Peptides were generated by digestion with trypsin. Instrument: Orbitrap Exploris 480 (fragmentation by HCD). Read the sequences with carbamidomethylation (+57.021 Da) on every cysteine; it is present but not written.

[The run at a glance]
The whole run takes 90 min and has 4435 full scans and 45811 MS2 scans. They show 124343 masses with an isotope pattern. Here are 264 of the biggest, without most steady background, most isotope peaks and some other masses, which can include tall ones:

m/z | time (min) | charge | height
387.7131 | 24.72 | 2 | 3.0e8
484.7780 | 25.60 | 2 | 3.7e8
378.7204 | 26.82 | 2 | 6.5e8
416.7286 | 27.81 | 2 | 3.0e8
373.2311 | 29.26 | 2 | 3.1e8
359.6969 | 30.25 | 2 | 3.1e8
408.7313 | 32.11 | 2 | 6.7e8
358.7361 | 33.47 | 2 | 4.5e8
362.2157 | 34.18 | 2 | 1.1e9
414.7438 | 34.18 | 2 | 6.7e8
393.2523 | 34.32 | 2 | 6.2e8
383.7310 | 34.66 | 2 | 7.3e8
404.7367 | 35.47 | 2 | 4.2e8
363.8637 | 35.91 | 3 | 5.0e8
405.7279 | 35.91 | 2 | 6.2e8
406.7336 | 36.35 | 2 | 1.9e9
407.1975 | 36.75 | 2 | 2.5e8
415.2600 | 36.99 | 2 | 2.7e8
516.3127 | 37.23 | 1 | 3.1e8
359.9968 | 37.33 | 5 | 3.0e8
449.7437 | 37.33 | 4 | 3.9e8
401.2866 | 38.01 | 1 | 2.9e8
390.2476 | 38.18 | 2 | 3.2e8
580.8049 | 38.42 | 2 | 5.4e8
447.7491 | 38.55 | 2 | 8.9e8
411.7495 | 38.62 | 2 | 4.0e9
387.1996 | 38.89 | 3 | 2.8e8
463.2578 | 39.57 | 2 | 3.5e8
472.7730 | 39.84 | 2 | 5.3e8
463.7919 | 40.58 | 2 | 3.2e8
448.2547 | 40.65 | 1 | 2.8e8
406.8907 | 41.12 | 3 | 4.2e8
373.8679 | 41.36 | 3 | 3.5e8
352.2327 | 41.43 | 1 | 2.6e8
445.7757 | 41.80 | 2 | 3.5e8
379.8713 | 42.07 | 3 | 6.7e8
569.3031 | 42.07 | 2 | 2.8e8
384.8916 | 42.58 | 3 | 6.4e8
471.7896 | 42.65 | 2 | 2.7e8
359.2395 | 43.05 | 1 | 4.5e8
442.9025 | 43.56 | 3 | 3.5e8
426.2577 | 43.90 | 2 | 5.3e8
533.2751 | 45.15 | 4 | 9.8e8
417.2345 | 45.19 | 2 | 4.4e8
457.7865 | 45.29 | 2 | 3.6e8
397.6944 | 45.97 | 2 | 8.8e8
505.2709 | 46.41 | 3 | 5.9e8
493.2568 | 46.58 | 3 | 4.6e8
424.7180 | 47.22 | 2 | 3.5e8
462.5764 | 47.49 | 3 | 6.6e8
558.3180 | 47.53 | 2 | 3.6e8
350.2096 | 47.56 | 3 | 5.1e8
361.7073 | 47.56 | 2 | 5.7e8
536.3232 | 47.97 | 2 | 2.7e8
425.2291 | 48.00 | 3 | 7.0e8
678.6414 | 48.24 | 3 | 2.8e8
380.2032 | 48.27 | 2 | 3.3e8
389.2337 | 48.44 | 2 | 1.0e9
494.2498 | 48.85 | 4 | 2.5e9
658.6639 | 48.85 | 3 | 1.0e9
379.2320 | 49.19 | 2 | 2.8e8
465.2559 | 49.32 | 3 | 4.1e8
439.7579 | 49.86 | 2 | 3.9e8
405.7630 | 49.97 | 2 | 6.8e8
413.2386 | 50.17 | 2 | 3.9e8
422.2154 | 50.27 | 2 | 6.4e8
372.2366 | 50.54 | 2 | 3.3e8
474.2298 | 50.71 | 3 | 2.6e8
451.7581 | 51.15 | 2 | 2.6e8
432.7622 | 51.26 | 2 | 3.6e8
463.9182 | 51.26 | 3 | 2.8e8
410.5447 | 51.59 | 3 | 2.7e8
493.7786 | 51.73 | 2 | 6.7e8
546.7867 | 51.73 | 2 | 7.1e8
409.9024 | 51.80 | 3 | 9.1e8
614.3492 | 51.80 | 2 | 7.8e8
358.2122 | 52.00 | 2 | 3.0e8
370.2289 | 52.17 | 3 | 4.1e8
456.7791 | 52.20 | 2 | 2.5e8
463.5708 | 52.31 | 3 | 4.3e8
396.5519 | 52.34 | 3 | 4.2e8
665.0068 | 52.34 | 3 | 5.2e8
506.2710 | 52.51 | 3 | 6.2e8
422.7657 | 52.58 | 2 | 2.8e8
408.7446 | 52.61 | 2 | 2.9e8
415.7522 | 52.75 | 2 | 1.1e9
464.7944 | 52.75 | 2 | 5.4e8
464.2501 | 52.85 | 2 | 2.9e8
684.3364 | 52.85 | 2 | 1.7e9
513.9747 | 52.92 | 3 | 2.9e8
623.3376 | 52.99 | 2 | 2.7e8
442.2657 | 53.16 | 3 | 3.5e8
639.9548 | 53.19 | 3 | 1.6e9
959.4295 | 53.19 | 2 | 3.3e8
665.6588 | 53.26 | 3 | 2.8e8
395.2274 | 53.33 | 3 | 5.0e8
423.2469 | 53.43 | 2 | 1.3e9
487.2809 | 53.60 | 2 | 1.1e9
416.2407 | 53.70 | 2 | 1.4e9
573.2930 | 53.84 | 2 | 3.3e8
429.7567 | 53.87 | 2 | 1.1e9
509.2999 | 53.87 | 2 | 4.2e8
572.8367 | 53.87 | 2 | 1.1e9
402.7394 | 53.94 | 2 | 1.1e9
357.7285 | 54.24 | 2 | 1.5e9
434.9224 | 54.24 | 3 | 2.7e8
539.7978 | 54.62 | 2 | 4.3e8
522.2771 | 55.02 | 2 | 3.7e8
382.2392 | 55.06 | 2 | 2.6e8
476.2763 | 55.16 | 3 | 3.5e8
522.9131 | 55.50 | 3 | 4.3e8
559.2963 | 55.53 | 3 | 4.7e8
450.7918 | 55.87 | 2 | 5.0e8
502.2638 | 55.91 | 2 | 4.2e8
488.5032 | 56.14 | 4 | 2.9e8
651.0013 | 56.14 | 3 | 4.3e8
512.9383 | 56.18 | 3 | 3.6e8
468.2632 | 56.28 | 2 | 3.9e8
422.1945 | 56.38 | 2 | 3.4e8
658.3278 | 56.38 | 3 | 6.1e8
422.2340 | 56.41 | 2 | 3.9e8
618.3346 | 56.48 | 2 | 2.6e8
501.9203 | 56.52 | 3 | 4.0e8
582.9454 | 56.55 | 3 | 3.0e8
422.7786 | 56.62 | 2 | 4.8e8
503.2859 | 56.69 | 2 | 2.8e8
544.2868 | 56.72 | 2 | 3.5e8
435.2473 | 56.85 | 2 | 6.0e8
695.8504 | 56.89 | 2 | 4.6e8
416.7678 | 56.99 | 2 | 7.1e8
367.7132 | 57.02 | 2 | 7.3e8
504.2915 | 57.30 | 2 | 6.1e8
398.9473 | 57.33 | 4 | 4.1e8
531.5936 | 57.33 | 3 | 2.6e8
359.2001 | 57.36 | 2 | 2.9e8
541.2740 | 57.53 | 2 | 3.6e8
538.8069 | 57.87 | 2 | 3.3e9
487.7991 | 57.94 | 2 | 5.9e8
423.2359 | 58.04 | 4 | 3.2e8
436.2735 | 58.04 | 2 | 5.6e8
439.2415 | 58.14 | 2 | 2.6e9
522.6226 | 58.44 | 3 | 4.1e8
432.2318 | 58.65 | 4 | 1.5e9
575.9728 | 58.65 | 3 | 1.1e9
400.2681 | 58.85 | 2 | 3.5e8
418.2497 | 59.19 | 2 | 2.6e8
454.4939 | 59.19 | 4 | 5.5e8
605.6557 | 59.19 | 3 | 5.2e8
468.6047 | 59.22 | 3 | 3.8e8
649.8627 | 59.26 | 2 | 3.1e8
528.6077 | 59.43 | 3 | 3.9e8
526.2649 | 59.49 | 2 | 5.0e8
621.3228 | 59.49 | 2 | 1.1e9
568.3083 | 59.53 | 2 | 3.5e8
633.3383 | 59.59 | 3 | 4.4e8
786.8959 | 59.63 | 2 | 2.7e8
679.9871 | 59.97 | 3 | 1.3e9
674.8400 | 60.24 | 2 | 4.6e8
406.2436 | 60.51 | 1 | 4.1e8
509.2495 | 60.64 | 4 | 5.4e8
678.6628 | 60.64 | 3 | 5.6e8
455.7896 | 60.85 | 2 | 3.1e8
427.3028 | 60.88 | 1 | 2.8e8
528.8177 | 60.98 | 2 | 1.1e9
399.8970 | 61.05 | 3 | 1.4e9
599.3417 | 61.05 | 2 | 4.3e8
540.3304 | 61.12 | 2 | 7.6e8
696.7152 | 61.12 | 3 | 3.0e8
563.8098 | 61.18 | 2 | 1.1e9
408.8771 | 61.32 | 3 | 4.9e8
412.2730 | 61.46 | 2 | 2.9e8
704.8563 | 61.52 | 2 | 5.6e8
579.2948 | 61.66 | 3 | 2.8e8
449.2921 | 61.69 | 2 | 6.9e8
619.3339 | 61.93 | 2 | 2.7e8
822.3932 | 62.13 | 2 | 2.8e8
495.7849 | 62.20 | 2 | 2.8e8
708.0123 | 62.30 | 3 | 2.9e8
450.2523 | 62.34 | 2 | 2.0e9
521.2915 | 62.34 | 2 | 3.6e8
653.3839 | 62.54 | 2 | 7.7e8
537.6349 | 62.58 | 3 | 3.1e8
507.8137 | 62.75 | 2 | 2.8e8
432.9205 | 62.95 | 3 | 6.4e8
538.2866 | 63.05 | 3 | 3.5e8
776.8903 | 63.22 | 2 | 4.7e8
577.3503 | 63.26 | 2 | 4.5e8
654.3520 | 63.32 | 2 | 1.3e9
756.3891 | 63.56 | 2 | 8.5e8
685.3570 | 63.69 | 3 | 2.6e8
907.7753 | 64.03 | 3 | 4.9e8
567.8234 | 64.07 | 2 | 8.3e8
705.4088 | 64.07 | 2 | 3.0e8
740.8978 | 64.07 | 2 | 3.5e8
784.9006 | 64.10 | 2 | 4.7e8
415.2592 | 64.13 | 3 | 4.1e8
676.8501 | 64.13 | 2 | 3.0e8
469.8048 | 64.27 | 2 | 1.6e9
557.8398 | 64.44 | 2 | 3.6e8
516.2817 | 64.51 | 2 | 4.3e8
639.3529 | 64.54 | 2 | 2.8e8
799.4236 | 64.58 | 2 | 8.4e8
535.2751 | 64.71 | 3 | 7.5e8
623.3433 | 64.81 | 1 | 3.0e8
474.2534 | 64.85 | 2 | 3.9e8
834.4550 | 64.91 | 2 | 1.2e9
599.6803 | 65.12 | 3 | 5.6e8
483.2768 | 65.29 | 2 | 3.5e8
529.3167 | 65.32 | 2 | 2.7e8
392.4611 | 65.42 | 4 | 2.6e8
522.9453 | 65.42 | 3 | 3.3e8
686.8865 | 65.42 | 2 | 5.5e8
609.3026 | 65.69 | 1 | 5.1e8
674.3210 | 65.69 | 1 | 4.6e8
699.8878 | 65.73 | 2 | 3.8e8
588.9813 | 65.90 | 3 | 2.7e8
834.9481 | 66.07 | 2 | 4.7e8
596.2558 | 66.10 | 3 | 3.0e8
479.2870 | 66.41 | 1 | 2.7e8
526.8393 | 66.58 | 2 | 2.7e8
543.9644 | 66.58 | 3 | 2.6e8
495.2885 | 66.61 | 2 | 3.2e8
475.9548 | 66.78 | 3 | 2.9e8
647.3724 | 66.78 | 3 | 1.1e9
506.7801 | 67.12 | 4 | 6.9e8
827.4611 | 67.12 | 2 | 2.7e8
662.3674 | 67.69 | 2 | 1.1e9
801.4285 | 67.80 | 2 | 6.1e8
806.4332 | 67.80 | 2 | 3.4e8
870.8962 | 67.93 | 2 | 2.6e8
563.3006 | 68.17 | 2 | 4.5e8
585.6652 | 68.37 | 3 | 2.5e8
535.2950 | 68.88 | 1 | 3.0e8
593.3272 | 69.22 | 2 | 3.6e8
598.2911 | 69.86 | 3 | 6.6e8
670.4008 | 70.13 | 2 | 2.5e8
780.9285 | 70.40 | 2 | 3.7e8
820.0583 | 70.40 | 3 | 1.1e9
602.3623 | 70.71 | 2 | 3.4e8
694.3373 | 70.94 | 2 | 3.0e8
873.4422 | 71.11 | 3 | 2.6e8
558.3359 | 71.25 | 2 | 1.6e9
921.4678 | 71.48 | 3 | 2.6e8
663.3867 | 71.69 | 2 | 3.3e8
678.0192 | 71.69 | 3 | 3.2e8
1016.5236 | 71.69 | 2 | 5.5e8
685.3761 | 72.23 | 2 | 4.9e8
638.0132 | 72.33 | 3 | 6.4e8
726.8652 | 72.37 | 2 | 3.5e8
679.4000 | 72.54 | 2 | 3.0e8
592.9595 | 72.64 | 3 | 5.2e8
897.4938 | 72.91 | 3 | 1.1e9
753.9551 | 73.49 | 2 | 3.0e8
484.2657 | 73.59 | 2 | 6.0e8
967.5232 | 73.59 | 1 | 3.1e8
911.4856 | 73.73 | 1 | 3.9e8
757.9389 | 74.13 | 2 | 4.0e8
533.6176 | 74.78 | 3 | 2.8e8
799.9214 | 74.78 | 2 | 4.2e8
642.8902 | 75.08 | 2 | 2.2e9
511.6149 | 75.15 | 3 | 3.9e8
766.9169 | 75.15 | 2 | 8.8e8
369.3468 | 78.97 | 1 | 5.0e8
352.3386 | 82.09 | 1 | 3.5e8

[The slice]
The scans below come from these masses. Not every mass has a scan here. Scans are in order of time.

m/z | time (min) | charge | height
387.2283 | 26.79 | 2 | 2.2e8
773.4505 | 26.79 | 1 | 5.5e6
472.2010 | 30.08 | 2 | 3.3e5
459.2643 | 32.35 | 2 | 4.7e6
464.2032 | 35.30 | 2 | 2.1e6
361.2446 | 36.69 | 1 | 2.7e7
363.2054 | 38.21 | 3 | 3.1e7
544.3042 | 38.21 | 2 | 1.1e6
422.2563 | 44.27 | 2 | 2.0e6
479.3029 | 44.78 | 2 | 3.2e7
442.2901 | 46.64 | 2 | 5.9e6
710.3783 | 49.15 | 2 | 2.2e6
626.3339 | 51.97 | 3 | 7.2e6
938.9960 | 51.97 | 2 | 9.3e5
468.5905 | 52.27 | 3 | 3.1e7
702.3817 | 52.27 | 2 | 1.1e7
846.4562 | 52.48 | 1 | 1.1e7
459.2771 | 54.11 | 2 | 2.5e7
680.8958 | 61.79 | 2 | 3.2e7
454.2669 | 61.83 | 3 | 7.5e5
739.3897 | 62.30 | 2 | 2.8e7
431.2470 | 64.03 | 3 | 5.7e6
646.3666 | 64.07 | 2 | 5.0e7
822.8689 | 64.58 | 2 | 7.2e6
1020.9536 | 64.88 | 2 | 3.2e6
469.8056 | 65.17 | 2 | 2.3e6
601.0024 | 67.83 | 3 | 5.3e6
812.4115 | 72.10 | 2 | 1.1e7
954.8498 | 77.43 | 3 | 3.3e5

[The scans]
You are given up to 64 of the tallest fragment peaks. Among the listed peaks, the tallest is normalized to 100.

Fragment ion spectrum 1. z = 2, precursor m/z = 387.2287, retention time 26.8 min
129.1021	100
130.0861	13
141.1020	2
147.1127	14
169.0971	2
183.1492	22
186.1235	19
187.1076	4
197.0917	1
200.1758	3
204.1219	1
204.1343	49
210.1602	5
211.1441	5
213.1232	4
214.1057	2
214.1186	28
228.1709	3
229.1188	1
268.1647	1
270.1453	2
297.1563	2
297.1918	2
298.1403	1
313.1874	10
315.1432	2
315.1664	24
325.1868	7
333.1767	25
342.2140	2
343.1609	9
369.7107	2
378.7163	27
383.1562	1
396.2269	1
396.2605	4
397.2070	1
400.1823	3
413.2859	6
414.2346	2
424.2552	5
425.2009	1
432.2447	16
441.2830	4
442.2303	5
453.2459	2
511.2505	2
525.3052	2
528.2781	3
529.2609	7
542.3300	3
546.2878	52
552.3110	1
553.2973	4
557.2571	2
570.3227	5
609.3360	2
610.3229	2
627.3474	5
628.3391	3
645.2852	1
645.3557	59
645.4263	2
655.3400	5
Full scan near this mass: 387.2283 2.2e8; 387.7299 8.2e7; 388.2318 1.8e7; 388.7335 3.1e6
Suggested sequence: KVNVEGK, 0.99
Marked peaks:
mz,ion
147.1127,y1
204.1343,y2
333.1767,y3
432.2447,y4
546.2878,y5
645.3557,y6
228.1709,b2
342.2140,b3
441.2830,b4
570.3227,b5
627.3474,b6
129.1021,y1-H2O
130.0861,y1-NH3
186.1235,y2-H2O
187.1076,y2-NH3
315.1664,y3-H2O
414.2346,y4-H2O
528.2781,y5-H2O
529.2609,y5-NH3
210.1602,b2-H2O
211.1441,b2-NH3
325.1868,b3-NH3
424.2552,b4-NH3
552.3110,b5-H2O
553.2973,b5-NH3
609.3360,b6-H2O
610.3229,b6-NH3
200.1758,a2
413.2859,a4
542.3300,a5
378.7163,precursor-NH3++
214.1186,int(VN)
229.1188,int(VE)
313.1874,int(VNV)
343.1609,int(NVE)
400.1823,int(NVEG)
442.2303,int(VNVE)

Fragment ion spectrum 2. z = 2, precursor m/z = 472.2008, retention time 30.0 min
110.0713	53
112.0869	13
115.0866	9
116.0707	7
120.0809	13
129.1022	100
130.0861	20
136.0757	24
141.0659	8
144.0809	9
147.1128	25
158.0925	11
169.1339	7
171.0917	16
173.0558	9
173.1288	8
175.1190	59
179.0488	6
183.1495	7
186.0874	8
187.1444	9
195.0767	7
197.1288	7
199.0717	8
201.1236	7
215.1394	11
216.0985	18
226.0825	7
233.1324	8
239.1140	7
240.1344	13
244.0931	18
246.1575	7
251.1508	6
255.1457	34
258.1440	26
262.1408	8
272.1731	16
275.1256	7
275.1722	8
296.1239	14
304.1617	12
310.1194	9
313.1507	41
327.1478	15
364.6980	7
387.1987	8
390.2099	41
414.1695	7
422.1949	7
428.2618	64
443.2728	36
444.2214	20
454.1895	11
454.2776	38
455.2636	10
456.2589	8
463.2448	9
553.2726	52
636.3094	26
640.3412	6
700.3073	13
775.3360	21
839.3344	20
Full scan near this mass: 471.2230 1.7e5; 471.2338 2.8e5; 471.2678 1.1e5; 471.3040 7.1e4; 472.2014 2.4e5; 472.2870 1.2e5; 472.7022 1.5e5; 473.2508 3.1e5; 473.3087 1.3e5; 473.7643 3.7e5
Suggested sequence: NEM(ox)YGTGR, 0.99
Marked peaks:
mz,ion
175.1190,y1
390.2099,y4
553.2726,y5
700.3073,y6
244.0931,b2
158.0925,y1-NH3
636.3094,y6-CH4SO
226.0825,b2-H2O
216.0985,a2
112.0869,imm. R-NH3
136.0757,imm. Y

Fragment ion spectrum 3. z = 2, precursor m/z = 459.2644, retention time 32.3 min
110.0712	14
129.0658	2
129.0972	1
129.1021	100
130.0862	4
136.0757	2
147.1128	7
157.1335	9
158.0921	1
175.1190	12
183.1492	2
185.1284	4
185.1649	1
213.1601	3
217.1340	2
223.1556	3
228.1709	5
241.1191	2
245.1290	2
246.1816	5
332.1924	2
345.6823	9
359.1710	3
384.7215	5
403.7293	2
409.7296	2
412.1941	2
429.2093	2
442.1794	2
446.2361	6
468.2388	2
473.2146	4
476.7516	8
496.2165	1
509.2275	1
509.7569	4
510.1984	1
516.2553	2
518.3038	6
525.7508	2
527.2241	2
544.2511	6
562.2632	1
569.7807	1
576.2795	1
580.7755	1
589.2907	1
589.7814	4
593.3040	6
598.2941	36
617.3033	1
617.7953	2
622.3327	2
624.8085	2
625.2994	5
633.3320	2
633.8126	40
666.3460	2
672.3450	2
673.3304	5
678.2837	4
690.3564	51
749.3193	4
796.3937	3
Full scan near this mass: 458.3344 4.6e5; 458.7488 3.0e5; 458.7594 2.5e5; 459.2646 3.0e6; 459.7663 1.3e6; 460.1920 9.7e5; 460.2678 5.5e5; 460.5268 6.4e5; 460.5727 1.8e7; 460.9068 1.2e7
Suggested sequence: VKPFNNAK, 0.98
Marked peaks:
mz,ion
147.1128,y1
332.1924,y3
446.2361,y4
593.3040,y5
690.3564,y6
345.6823,y6++
409.7296,y7++
228.1709,b2
129.1021,y1-H2O
130.0862,y1-NH3
429.2093,y4-NH3
576.2795,y5-NH3
673.3304,y6-NH3
359.1710,int(PFN)
473.2146,int(PFNN)
544.2511,int(PFNNA)

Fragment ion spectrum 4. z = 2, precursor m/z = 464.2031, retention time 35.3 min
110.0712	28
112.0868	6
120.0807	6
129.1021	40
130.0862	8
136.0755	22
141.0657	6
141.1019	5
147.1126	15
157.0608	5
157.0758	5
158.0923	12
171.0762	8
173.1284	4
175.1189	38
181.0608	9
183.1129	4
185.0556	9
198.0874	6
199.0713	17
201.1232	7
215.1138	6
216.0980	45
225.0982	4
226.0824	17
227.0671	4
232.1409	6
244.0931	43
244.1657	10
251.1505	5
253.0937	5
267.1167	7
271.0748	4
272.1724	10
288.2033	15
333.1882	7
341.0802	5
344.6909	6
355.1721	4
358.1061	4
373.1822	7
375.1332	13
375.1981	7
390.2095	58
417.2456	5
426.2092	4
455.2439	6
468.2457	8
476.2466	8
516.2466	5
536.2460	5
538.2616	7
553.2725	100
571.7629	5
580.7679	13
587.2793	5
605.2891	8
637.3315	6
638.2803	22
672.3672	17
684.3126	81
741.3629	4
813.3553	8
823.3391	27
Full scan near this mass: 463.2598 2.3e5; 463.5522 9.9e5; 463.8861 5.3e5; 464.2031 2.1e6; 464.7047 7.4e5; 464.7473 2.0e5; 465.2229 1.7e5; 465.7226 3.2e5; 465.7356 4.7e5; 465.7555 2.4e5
Against scan 2, the neutral mass is about 16.00 Da lighter. Recurring here: scan 2's b2, y1, y4 and y5. Shifted by that mass: that scan's y6 to 684.3126.
Suggested sequence: NEMYGTGR, 0.99
Marked peaks:
mz,ion
175.1189,y1
232.1409,y2
333.1882,y3
390.2095,y4
553.2725,y5
684.3126,y6
813.3553,y7
244.0931,b2
375.1332,b3
158.0923,y1-NH3
215.1138,y2-NH3
373.1822,y4-NH3
536.2460,y5-NH3
226.0824,b2-H2O
227.0671,b2-NH3
358.1061,b3-NH3
216.0980,a2
112.0868,imm. R-NH3
136.0755,imm. Y

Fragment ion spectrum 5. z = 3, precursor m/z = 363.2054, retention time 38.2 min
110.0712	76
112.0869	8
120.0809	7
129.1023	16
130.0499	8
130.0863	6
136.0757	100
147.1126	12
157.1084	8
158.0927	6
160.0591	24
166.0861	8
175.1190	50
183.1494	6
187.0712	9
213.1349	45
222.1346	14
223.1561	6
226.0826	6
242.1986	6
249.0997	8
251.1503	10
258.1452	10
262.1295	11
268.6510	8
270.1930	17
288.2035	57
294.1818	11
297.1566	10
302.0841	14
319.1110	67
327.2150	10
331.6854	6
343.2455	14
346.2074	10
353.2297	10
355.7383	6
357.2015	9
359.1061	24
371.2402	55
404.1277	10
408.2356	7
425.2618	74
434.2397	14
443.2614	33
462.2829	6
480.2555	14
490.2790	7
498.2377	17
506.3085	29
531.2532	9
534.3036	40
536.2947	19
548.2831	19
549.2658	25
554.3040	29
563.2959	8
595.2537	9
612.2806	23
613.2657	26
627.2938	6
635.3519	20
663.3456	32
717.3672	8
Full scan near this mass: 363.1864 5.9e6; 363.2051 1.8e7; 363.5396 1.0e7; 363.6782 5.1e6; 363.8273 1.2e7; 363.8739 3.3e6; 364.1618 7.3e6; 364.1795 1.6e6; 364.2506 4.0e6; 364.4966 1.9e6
Suggested sequence: RLTYEHLR, 0.99
Marked peaks:
mz,ion
175.1190,y1
288.2035,y2
425.2618,y3
213.1349,y3++
554.3040,y4
717.3672,y5
270.1930,b2
371.2402,b3
534.3036,b4
663.3456,b5
157.1084,y1-H2O
158.0927,y1-NH3
408.2356,y3-NH3
536.2947,y4-H2O
268.6510,y4-H2O++
353.2297,b3-H2O
242.1986,a2
343.2455,a3
506.3085,a4
635.3519,a5
357.2015,precursor-H2O+++
223.1561,int(HL-CO)
251.1503,int(HL)
110.0712,imm. H
112.0869,imm. R-NH3
136.0757,imm. Y

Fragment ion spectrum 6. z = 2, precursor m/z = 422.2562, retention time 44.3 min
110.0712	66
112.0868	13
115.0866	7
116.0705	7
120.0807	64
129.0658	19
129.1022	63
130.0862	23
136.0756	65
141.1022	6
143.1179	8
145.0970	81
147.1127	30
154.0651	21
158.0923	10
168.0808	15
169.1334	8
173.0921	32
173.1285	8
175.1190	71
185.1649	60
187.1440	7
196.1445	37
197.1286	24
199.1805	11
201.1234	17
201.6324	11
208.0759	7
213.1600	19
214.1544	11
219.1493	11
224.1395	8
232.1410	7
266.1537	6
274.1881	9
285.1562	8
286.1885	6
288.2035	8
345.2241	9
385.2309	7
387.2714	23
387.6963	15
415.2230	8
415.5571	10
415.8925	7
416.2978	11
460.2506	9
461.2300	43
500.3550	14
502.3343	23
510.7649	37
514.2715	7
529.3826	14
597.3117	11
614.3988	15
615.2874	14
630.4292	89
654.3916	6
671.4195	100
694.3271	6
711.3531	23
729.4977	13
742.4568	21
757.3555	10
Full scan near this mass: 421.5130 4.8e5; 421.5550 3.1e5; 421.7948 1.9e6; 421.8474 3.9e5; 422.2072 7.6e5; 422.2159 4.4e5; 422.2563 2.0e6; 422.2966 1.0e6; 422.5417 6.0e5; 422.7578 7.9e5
Suggested sequence: TAGNIIVR, 0.99
Marked peaks:
mz,ion
175.1190,y1
274.1881,y2
387.2714,y3
500.3550,y4
614.3988,y5
671.4195,y6
742.4568,y7
173.0921,b2
158.0923,y1-NH3
654.3916,y6-NH3
145.0970,a2
285.1562,int(GNI)
112.0868,imm. R-NH3

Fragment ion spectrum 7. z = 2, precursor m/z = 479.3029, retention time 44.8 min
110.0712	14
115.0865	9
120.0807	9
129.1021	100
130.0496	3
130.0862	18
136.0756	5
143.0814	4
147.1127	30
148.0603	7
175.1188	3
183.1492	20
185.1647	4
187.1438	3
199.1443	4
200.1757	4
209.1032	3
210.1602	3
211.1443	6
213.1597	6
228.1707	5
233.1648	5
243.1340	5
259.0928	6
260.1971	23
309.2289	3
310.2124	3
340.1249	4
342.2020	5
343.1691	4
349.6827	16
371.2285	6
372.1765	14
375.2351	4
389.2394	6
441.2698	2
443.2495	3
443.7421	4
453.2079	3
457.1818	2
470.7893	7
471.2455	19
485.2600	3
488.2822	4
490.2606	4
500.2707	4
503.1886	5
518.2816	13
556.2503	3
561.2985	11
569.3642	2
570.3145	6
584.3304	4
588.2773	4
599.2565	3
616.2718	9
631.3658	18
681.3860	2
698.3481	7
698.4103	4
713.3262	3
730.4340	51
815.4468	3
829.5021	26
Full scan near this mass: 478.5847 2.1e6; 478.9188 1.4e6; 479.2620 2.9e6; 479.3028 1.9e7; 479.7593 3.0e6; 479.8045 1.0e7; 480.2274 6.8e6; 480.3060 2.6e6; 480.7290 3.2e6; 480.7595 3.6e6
Suggested sequence: KVVIEEIK, 0.99
Marked peaks:
mz,ion
147.1127,y1
260.1971,y2
389.2394,y3
518.2816,y4
631.3658,y5
730.4340,y6
829.5021,y7
228.1707,b2
569.3642,b5
698.4103,b6
129.1021,y1-H2O
130.0862,y1-NH3
371.2285,y3-H2O
500.2707,y4-H2O
210.1602,b2-H2O
211.1443,b2-NH3
309.2289,b3-H2O
310.2124,b3-NH3
681.3860,b6-NH3
200.1757,a2
470.7893,precursor-NH3++
342.2020,int(VIE)
372.1765,int(IEE)
441.2698,int(VVIE)
471.2455,int(VIEE)
485.2600,int(IEEI)

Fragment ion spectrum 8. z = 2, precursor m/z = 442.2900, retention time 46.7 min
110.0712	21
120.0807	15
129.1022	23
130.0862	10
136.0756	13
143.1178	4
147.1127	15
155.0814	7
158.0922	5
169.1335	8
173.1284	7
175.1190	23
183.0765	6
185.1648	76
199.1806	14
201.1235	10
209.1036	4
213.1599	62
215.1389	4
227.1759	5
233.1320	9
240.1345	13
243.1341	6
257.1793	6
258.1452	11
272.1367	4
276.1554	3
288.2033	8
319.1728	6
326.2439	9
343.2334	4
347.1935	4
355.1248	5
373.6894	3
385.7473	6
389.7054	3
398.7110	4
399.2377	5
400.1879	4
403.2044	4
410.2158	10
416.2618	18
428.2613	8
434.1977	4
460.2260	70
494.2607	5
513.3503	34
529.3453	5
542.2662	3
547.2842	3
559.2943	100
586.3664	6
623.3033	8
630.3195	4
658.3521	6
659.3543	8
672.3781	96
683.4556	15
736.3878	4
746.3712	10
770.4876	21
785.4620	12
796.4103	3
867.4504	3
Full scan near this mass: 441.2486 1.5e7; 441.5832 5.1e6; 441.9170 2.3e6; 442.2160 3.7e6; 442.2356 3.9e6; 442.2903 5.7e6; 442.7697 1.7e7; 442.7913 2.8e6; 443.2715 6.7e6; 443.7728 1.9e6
Suggested sequence: LSGLPLKR, 0.70
Marked peaks:
mz,ion
175.1190,y1
513.3503,y4
257.1793,y4++
683.4556,y6
770.4876,y7
385.7473,y7++
201.1235,b2
258.1452,b3
158.0922,y1-NH3
240.1345,b3-H2O
173.1284,a2
Apparently also in the isolation window: VLIVGNGGR/2 at m/z 442.77, with b2 213.1599, b3 326.2439, y4 403.2044, y5 460.2260, y6 559.2943, y7 672.3781, y8 785.4620

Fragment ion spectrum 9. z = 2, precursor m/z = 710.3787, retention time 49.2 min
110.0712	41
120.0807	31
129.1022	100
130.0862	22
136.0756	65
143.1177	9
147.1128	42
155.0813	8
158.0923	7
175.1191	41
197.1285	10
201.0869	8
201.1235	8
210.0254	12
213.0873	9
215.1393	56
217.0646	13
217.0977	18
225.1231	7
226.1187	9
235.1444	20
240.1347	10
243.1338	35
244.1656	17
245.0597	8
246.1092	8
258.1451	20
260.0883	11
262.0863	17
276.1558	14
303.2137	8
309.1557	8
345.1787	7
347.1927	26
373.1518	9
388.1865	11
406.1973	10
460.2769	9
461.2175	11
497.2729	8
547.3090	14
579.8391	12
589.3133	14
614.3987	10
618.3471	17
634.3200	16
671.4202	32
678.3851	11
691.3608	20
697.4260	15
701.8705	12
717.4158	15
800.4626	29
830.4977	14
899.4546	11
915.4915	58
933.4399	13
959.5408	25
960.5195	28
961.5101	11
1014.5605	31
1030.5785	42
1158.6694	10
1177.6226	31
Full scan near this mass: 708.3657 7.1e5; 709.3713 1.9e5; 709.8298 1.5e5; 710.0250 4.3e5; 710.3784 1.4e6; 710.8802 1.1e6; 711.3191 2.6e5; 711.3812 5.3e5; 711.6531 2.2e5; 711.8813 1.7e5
Suggested sequence: M(ox)NKAELVASIAEK, 0.99
Marked peaks:
mz,ion
147.1128,y1
276.1558,y2
347.1927,y3
460.2769,y4
547.3090,y5
618.3471,y6
717.4158,y7
830.4977,y8
959.5408,y9
1030.5785,y10
1158.6694,y11
579.8391,y11++
262.0863,b2
461.2175,b4
129.1022,y1-H2O
130.0862,y1-NH3
258.1451,y2-H2O
245.0597,b2-NH3
373.1518,b3-NH3
678.3851,precursor-CH4SO++
701.8705,precursor-NH3++

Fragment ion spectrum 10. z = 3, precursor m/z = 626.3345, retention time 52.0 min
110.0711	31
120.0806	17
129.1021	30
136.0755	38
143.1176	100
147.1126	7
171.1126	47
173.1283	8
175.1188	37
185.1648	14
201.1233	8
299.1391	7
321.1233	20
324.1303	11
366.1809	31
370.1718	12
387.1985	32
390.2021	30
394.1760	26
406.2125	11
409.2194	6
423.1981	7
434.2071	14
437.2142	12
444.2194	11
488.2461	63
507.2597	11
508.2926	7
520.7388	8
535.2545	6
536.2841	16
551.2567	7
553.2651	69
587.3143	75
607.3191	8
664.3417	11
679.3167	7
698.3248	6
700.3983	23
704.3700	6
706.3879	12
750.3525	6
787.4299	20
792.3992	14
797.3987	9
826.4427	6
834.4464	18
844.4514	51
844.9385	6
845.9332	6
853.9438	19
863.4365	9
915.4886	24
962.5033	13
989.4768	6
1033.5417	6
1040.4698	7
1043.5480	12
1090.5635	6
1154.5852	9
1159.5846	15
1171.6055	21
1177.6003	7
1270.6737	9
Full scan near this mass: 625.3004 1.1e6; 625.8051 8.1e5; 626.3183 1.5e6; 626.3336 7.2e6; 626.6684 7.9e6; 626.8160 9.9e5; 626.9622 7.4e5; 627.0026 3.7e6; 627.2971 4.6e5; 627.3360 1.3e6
Suggested sequence: AVLGEHVQQAGSLVTPDR, 0.99
Marked peaks:
mz,ion
175.1188,y1
387.1985,y3
488.2461,y4
587.3143,y5
700.3983,y6
787.4299,y7
844.4514,y8
915.4886,y9
1043.5480,y10
1171.6055,y11
1270.6737,y12
704.3700,y13++
797.3987,y15++
853.9438,y16++
171.1126,b2
607.3191,b6
706.3879,b7
834.4464,b8
962.5033,b9
1033.5417,b10
1090.5635,b11
1177.6003,b12
370.1718,y3-NH3
826.4427,y8-H2O
1154.5852,y11-NH3
844.9385,y16-H2O++
1159.5846,b12-H2O
143.1176,a2
173.1283,int(SL-CO)
201.1233,int(SL)
324.1303,int(GEH)
423.1981,int(GEHV)
437.2142,int(LGEH)
110.0711,imm. H

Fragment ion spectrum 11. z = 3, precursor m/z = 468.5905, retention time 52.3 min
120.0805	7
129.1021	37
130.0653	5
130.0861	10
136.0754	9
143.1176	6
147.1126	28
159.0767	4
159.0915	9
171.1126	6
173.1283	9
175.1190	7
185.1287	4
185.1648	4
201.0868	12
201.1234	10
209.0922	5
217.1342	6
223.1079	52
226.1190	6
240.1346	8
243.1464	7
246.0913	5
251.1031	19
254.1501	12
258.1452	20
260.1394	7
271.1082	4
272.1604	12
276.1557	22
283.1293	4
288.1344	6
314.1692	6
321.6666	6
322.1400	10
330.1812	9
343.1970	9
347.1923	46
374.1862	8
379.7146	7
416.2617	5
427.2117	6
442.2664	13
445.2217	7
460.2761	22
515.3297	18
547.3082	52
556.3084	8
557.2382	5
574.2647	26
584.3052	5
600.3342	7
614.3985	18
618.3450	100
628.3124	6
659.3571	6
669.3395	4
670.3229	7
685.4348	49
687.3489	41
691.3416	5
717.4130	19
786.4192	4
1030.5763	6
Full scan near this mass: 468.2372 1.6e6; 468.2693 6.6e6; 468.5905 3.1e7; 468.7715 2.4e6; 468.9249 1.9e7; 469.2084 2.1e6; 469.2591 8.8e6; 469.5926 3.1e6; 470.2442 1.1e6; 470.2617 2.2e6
Compared with scan 9, this peptide measures about 15.99 Da lighter. The peaks in common include scan 9's y1, y2, y3, y4, y5, y6, y7 and y10. Shifted by that mass: that scan's b2 to 246.0913, b4 to 445.2217.
Suggested sequence: MNKAELVASIAEK, 0.99
Marked peaks:
mz,ion
147.1126,y1
276.1557,y2
347.1923,y3
460.2761,y4
547.3082,y5
618.3450,y6
717.4130,y7
1030.5763,y10
246.0913,b2
374.1862,b3
445.2217,b4
574.2647,b5
687.3489,b6
786.4192,b7
129.1021,y1-H2O
130.0861,y1-NH3
258.1452,y2-H2O
442.2664,y4-H2O
600.3342,y6-H2O
427.2117,b4-H2O
557.2382,b5-NH3
669.3395,b6-H2O
670.3229,b6-NH3
659.3571,a6
143.1176,int(VA-CO)
159.0767,int(AS)
171.1126,int(VA)
173.1283,int(SI-CO)
185.1287,int(IA)
201.0868,int(AE)
201.1234,int(SI)
243.1464,int(NK)
254.1501,int(ASI-H2O)
272.1604,int(ASI)
314.1692,int(AEL)
343.1970,int(ASIA)
Apparently also in the isolation window: SYAVVQLR/2 at m/z 468.27, with y1 175.1190, b2 251.1031, b3 322.1400, y3 416.2617, y4 515.3297, y5 614.3985, y6 685.4348

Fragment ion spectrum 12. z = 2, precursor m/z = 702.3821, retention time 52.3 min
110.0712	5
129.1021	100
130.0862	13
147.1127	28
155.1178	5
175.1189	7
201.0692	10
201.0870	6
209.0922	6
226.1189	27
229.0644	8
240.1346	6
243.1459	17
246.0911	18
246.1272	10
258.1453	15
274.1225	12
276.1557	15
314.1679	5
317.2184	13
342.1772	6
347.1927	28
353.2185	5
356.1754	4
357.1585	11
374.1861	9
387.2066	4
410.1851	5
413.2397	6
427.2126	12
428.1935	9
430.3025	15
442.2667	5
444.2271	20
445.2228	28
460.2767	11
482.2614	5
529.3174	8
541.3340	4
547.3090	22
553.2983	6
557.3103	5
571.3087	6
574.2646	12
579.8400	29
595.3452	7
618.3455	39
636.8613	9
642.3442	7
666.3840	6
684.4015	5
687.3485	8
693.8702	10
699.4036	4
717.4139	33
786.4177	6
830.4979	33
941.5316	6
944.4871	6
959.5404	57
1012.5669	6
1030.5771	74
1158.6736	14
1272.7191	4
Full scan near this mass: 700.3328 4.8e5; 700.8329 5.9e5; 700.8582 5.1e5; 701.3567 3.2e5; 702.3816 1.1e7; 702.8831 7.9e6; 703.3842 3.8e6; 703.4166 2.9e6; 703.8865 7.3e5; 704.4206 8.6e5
Same neutral mass as scan 11, in a different charge state and at about the same time. The peaks in common include that scan's y1, y2, y3, y4, y5, y6, y7 and y10.
Suggested sequence: MNKAELVASIAEK, 0.99
Marked peaks:
mz,ion
147.1127,y1
276.1557,y2
347.1927,y3
460.2767,y4
547.3090,y5
618.3455,y6
717.4139,y7
830.4979,y8
959.5404,y9
1030.5771,y10
1158.6736,y11
579.8400,y11++
1272.7191,y12
636.8613,y12++
246.0911,b2
374.1861,b3
445.2228,b4
574.2646,b5
687.3485,b6
786.4177,b7
944.4871,b9
129.1021,y1-H2O
130.0862,y1-NH3
258.1453,y2-H2O
442.2667,y4-H2O
699.4036,y7-H2O
941.5316,y9-H2O
1012.5669,y10-H2O
229.0644,b2-NH3
356.1754,b3-H2O
357.1585,b3-NH3
427.2126,b4-H2O
428.1935,b4-NH3
693.8702,precursor-NH3++
201.0870,int(AE)
243.1459,int(NK)
413.2397,int(AELV)

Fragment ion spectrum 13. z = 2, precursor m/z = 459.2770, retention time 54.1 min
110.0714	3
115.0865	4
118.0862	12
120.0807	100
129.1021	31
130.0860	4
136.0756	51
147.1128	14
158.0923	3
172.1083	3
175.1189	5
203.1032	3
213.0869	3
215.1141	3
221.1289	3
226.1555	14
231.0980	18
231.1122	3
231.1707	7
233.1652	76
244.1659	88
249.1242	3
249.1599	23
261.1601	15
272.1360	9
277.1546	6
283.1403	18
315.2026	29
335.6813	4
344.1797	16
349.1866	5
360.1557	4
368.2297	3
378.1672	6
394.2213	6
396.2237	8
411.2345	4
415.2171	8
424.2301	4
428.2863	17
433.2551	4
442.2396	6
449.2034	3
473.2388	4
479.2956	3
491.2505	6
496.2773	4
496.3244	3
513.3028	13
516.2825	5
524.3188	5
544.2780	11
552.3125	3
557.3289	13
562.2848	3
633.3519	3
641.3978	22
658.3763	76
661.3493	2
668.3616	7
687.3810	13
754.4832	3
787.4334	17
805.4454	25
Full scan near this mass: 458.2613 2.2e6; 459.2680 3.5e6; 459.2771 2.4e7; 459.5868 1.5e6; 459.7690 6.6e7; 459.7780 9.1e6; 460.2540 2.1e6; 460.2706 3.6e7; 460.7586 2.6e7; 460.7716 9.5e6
Suggested sequence: unassigned
Part of the spectrum fits: LFTEIAPK/2 at m/z 459.77, with y1 147.1128, y2 244.1659, b2 261.1601, y3 315.2026, y4 428.2863, b4 491.2505, y5 557.3289, y6 658.3763, y7 805.4454

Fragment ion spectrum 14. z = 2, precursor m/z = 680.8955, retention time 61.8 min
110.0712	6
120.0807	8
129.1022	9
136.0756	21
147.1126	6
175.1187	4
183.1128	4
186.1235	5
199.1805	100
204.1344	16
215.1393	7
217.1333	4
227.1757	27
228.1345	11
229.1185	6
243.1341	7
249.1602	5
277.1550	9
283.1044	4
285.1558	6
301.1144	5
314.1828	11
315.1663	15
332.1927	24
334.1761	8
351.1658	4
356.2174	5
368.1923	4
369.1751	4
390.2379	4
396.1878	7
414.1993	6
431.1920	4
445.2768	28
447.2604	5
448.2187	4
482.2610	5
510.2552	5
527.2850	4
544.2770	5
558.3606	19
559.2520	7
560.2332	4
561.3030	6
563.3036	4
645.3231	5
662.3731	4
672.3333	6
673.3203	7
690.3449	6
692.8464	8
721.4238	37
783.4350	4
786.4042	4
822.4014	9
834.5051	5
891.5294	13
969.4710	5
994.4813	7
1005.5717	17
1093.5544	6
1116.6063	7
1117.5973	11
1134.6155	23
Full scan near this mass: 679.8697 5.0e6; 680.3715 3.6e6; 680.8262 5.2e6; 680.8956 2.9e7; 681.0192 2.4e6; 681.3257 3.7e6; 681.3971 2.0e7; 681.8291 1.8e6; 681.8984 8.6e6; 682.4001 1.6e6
Suggested sequence: LIENGIYLIQGK, 0.99
Marked peaks:
mz,ion
147.1126,y1
204.1344,y2
332.1927,y3
445.2768,y4
558.3606,y5
721.4238,y6
834.5051,y7
891.5294,y8
1005.5717,y9
1134.6155,y10
227.1757,b2
356.2174,b3
527.2850,b5
129.1022,y1-H2O
186.1235,y2-H2O
314.1828,y3-H2O
315.1663,y3-NH3
1116.6063,y10-H2O
1117.5973,y10-NH3
510.2552,b5-NH3
786.4042,b7-NH3
199.1805,a2
215.1393,int(IE-CO)
243.1341,int(IE)
249.1602,int(IY-CO)
277.1550,int(IY)
283.1044,int(ENG-H2O)
285.1558,int(NGI)
301.1144,int(ENG)
334.1761,int(GIY)
390.2379,int(IYL)
414.1993,int(IENG)
447.2604,int(GIYL)
448.2187,int(NGIY)
136.0756,imm. Y
Apparently also in the isolation window: IDYFCVSESLK/2 at m/z 680.83, with b2 229.1185, y5 563.3036, y6 662.3731, y7 822.4014, y8 969.4710

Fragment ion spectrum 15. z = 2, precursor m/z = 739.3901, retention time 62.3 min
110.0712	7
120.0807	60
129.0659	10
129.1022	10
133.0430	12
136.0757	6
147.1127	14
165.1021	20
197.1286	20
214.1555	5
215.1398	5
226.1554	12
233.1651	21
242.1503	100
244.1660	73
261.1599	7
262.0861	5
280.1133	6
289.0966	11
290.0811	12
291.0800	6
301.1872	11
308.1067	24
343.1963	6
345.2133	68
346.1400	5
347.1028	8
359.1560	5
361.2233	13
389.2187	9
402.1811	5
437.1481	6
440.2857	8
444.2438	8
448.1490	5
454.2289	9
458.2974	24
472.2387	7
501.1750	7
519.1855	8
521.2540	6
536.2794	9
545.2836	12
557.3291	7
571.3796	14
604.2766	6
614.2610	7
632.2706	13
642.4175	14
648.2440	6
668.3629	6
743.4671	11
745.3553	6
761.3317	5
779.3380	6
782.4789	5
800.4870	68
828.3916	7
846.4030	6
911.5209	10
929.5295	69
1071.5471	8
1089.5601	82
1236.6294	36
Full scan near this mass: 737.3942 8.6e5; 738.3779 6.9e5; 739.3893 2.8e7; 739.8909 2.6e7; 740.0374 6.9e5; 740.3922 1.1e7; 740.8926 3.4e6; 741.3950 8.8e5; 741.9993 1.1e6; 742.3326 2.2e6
Suggested sequence: GALFCEGTAIITPK, 0.99
Marked peaks:
mz,ion
147.1127,y1
244.1660,y2
345.2133,y3
458.2974,y4
571.3796,y5
642.4175,y6
743.4671,y7
800.4870,y8
929.5295,y9
1089.5601,y10
545.2836,y10++
1236.6294,y11
129.0659,b2
242.1503,b3
389.2187,b4
129.1022,y1-H2O
226.1554,y2-H2O
440.2857,y4-H2O
782.4789,y8-H2O
911.5209,y9-H2O
1071.5471,y10-H2O
536.2794,y10-H2O++
214.1555,a3
361.2233,a4
197.1286,int(IT-H2O)
215.1398,int(IT)
233.1651,int(LF-CO)
261.1599,int(LF)
262.0861,int(CE-CO)
280.1133,int(FC-CO)
290.0811,int(CE)
308.1067,int(FC)
343.1963,int(GTAI)
347.1028,int(CEG)
359.1560,int(EGTA)
437.1481,int(FCE)
448.1490,int(CEGT)
120.0807,imm. F
133.0430,imm. C(cam)

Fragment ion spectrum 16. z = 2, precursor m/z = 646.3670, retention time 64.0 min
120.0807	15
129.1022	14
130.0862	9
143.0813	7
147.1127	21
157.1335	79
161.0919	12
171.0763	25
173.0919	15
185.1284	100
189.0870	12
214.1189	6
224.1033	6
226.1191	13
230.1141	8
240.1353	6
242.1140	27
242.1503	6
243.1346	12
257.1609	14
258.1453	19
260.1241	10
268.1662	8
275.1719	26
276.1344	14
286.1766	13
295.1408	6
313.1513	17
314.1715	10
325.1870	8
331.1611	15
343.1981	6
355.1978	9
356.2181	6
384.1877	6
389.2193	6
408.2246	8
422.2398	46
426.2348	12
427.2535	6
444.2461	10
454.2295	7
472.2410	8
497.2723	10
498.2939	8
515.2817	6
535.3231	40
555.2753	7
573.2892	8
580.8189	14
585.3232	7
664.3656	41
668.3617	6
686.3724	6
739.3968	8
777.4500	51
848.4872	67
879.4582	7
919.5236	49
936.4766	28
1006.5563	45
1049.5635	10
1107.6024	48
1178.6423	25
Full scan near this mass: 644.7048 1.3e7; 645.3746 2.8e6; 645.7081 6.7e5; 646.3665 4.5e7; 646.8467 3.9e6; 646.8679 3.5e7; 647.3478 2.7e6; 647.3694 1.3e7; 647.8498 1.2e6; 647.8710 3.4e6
Suggested sequence: IATSAALELFQK, 0.99
Marked peaks:
mz,ion
147.1127,y1
275.1719,y2
422.2398,y3
535.3231,y4
664.3656,y5
777.4500,y6
848.4872,y7
919.5236,y8
1006.5563,y9
1107.6024,y10
1178.6423,y11
185.1284,b2
286.1766,b3
444.2461,b5
515.2817,b6
129.1022,y1-H2O
130.0862,y1-NH3
257.1609,y2-H2O
258.1453,y2-NH3
580.8189,y11-H2O++
268.1662,b3-H2O
355.1978,b4-H2O
426.2348,b5-H2O
497.2723,b6-H2O
739.3968,b8-H2O
157.1335,a2
143.0813,int(AA)
161.0919,int(TS-CO)
171.0763,int(TS-H2O)
173.0919,int(AT)
189.0870,int(TS)
230.1141,int(SAA)
242.1140,int(ATS-H2O)
243.1346,int(LE)
260.1241,int(ATS)
276.1344,int(FQ)
314.1715,int(ALE)
331.1611,int(ATSA)
343.1981,int(SAAL)
356.2181,int(LEL)
389.2193,int(LFQ)
427.2535,int(ALEL)
120.0807,imm. F

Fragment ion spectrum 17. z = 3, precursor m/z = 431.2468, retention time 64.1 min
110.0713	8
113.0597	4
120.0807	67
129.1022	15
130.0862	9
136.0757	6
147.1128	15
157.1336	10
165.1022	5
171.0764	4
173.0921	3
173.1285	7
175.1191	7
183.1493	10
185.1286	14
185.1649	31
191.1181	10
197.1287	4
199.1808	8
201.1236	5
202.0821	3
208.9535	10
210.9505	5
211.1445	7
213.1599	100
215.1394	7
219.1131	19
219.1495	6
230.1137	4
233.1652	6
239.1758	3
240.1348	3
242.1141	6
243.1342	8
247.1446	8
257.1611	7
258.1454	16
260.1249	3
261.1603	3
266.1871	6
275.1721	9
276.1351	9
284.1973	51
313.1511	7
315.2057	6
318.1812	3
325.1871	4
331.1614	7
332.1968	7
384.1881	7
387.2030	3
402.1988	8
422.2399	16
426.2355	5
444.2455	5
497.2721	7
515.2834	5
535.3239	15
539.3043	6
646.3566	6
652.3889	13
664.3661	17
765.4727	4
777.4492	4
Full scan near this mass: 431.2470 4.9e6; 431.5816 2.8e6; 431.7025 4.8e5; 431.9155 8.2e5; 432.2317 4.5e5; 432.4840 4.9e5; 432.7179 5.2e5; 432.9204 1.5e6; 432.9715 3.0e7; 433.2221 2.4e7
The same neutral mass as scan 16, at another charge and at about the same time. The peaks in common include that scan's b5, b6, y1, y2, y3, y4, y5 and y6.
Suggested sequence: IATSAALELFQK, 0.99
Marked peaks:
mz,ion
147.1128,y1
275.1721,y2
422.2399,y3
535.3239,y4
664.3661,y5
777.4492,y6
185.1286,b2
444.2455,b5
515.2834,b6
129.1022,y1-H2O
130.0862,y1-NH3
257.1611,y2-H2O
258.1454,y2-NH3
646.3566,y5-H2O
426.2355,b5-H2O
497.2721,b6-H2O
157.1336,a2
230.1137,int(SAA)
242.1141,int(ATS-H2O)
260.1249,int(ATS)
331.1614,int(ATSA)
120.0807,imm. F

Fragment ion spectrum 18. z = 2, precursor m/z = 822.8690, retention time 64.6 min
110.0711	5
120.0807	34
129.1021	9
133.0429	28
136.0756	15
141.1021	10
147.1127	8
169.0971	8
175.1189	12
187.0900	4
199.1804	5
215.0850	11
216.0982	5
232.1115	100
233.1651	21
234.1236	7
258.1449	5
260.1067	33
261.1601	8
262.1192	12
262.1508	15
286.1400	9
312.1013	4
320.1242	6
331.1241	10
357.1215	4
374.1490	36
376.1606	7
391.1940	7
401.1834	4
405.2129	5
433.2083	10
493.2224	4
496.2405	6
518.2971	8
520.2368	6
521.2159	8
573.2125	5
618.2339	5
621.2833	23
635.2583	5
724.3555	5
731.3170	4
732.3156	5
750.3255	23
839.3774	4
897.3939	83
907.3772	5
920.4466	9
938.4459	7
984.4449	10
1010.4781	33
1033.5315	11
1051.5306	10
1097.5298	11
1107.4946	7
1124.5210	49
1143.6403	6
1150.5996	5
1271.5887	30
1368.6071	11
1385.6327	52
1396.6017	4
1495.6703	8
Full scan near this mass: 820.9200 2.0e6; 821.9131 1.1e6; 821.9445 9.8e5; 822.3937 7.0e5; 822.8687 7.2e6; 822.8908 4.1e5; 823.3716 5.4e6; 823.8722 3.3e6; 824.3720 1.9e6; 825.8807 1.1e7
Suggested sequence: CVNFNIFETEESR, 0.99
Marked peaks:
mz,ion
175.1189,y1
262.1508,y2
391.1940,y3
520.2368,y4
621.2833,y5
750.3255,y6
897.3939,y7
1010.4781,y8
1124.5210,y9
1271.5887,y10
1385.6327,y11
260.1067,b2
374.1490,b3
521.2159,b4
635.2583,b5
732.3156,y6-H2O
1368.6071,y11-NH3
357.1215,b3-NH3
618.2339,b5-NH3
731.3170,b6-NH3
1107.4946,b9-H2O
133.0429,a1
232.1115,a2
493.2224,a4
233.1651,int(IF-CO)
234.1236,int(NF-CO)
261.1601,int(IF)
262.1192,int(NF)
376.1606,int(NFN)
120.0807,imm. F

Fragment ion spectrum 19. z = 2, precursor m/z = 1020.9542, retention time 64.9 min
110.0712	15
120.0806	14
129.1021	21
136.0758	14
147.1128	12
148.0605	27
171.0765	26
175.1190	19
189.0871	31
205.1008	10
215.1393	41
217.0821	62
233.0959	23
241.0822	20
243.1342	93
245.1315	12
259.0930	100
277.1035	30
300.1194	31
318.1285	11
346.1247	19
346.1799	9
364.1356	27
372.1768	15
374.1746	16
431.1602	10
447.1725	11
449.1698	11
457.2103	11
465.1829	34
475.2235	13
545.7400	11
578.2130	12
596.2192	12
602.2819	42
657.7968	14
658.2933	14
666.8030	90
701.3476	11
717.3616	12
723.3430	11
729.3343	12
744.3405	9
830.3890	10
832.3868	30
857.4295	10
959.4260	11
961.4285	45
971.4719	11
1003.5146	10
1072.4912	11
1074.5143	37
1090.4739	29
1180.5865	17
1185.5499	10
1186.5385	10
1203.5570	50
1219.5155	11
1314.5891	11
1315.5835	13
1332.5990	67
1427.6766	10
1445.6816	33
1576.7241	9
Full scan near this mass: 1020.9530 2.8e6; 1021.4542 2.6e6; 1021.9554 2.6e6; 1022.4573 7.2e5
Suggested sequence: IEMTNKDELEELMTSEE, 0.99
Marked peaks:
mz,ion
148.0605,y1
277.1035,y2
364.1356,y3
465.1829,y4
596.2192,y5
243.1342,b2
374.1746,b3
475.2235,b4
717.3616,b6
832.3868,b7
961.4285,b8
1074.5143,b9
1203.5570,b10
602.2819,b10++
1332.5990,b11
666.8030,b11++
1445.6816,b12
723.3430,b12++
1576.7241,b13
259.0930,y2-H2O
346.1247,y3-H2O
447.1725,y4-H2O
578.2130,y5-H2O
457.2103,b4-H2O
1185.5499,b10-H2O
1186.5385,b10-NH3
1314.5891,b11-H2O
1315.5835,b11-NH3
657.7968,b11-H2O++
658.2933,b11-NH3++
1427.6766,b12-H2O
830.3890,b14-H2O++
215.1393,a2
346.1799,a3
171.0765,int(TS-H2O)
189.0871,int(TS)
205.1008,int(MT-CO)
217.0821,int(SE)
233.0959,int(MT)
245.1315,int(LM)
300.1194,int(TSE-H2O)
318.1285,int(TSE)
372.1768,int(ELE)
449.1698,int(MTSE)

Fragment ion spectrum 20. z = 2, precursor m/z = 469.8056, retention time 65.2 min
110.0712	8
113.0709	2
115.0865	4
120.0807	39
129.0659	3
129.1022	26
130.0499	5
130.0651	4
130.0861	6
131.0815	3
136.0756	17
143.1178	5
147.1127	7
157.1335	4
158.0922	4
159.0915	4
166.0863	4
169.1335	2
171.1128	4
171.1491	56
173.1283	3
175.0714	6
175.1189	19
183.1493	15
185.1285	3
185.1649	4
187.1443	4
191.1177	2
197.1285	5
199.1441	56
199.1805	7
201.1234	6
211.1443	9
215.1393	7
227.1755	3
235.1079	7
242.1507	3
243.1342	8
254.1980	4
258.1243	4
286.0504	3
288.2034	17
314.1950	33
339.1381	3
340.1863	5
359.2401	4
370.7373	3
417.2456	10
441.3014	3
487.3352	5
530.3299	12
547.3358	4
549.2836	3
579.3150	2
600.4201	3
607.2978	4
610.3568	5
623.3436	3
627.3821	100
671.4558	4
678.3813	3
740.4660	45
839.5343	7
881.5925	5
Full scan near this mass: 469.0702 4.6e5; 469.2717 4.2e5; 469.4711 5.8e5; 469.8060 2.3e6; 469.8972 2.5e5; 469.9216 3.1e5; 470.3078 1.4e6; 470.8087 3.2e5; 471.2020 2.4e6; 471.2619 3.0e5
Suggested sequence: VVLPIELR, 0.99
Marked peaks:
mz,ion
175.1189,y1
288.2034,y2
417.2456,y3
530.3299,y4
627.3821,y5
314.1950,y5++
740.4660,y6
370.7373,y6++
839.5343,y7
199.1441,b2
158.0922,y1-NH3
610.3568,y5-NH3
171.1491,a2
183.1493,int(LP-CO)
211.1443,int(LP)
215.1393,int(IE-CO)
243.1342,int(IE)
340.1863,int(PIE)

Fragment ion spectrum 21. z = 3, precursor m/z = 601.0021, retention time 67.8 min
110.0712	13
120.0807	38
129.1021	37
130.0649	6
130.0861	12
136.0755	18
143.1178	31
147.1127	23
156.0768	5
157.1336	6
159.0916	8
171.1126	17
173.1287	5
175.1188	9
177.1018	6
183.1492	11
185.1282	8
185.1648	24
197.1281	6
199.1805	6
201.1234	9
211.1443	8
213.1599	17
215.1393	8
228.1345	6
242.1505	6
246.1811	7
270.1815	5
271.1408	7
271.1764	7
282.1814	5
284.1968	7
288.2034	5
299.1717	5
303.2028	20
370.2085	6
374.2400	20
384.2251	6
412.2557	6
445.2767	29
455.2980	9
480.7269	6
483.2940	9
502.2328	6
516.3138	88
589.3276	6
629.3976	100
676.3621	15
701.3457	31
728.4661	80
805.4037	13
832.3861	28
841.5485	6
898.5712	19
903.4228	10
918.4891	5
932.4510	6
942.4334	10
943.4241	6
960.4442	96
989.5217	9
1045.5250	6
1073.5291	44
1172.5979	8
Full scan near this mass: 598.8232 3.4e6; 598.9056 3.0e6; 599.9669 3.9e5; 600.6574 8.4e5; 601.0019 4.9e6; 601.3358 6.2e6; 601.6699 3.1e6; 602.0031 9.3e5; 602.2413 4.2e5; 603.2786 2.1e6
Suggested sequence: KLQESDMAGIVLAAAGVK, 0.99
Marked peaks:
mz,ion
147.1127,y1
246.1811,y2
303.2028,y3
374.2400,y4
445.2767,y5
516.3138,y6
629.3976,y7
728.4661,y8
841.5485,y9
898.5712,y10
701.3457,b6
832.3861,b7
903.4228,b8
960.4442,b9
480.7269,b9++
1073.5291,b10
1172.5979,b11
129.1021,y1-H2O
130.0861,y1-NH3
942.4334,b9-H2O
943.4241,b9-NH3
932.4510,a9
157.1336,int(LA-CO)
185.1282,int(LA)
185.1648,int(IV-CO)
213.1599,int(IV)
228.1345,int(AGV)
242.1505,int(LQ)
270.1815,int(GIV)
271.1408,int(AAAG)
284.1968,int(VLA)
299.1717,int(AAGV)
Apparently also in the isolation window: AVEAMVPIAIESGINSAK/3 at m/z 600.66, with b2 171.1126, b5 502.2328, y6 589.3276, y7 676.3621, y8 805.4037, y9 918.4891, y10 989.5217

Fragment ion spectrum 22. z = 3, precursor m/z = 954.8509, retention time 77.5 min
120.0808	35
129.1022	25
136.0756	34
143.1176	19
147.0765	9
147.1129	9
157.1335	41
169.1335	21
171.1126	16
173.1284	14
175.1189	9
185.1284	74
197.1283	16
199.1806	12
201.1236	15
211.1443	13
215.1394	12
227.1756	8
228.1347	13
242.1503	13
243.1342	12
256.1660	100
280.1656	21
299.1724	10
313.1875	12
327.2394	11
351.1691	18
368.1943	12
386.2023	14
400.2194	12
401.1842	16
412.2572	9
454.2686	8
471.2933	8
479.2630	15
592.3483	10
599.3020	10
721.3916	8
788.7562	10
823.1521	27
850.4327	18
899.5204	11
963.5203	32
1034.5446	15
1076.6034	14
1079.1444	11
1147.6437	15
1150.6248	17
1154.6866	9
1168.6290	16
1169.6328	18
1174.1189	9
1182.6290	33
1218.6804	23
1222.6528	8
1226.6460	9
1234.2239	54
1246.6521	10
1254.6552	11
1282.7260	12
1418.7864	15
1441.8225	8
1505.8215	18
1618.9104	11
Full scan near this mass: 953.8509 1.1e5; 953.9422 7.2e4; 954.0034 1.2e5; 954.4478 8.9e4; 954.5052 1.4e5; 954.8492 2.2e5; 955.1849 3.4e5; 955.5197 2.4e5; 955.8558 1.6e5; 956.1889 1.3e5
Suggested sequence: AIAVGSPTVNNGYLSSIAAILEEIKGM(ox)K, 0.99
Marked peaks:
mz,ion
147.1129,y1
351.1691,y3
479.2630,y4
592.3483,y5
721.3916,y6
850.4327,y7
963.5203,y8
1076.6034,y9
1147.6437,y10
1218.6804,y11
1418.7864,y13
1505.8215,y14
1618.9104,y15
1182.6290,y22++
1254.6552,y24++
185.1284,b2
256.1660,b3
412.2572,b5
129.1022,y1-H2O
899.5204,y8-CH4SO
1441.8225,y14-CH4SO
1150.6248,y22-CH4SO++
1174.1189,y22-NH3++
1222.6528,y24-CH4SO++
157.1335,a2
143.1176,int(AV-CO)
171.1126,int(AV)
173.1284,int(TV-CO)
199.1806,int(IL-CO)
201.1236,int(TV)
215.1394,int(LE-CO)
227.1756,int(IL)
228.1347,int(AVG)
243.1342,int(LE)
136.0756,imm. Y

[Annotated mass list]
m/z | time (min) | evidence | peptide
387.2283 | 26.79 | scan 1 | KVNVEGK
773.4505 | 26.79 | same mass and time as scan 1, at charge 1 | KVNVEGK
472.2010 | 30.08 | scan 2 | NEM(ox)YGTGR
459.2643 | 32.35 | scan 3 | VKPFNNAK
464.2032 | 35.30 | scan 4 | NEMYGTGR
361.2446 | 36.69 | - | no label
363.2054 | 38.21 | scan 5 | RLTYEHLR
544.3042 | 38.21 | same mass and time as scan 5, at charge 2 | RLTYEHLR
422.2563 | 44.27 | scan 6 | TAGNIIVR
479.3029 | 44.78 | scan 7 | KVVIEEIK
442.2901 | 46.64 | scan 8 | LSGLPLKR (uncertain)
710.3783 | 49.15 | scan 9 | M(ox)NKAELVASIAEK
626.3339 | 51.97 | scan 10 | AVLGEHVQQAGSLVTPDR
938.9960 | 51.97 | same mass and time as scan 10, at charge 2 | AVLGEHVQQAGSLVTPDR
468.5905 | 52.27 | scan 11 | MNKAELVASIAEK
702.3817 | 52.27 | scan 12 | MNKAELVASIAEK
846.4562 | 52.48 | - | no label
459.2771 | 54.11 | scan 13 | no label
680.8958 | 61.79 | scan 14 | LIENGIYLIQGK
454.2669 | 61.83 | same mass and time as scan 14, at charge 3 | LIENGIYLIQGK
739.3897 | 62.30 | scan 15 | GALFCEGTAIITPK
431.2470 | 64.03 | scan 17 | IATSAALELFQK
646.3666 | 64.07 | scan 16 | IATSAALELFQK
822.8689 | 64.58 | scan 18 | CVNFNIFETEESR
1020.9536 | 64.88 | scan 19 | IEMTNKDELEELMTSEE
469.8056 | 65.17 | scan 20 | VVLPIELR
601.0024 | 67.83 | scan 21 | KLQESDMAGIVLAAAGVK
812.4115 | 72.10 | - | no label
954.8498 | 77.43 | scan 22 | AIAVGSPTVNNGYLSSIAAILEEIKGM(ox)K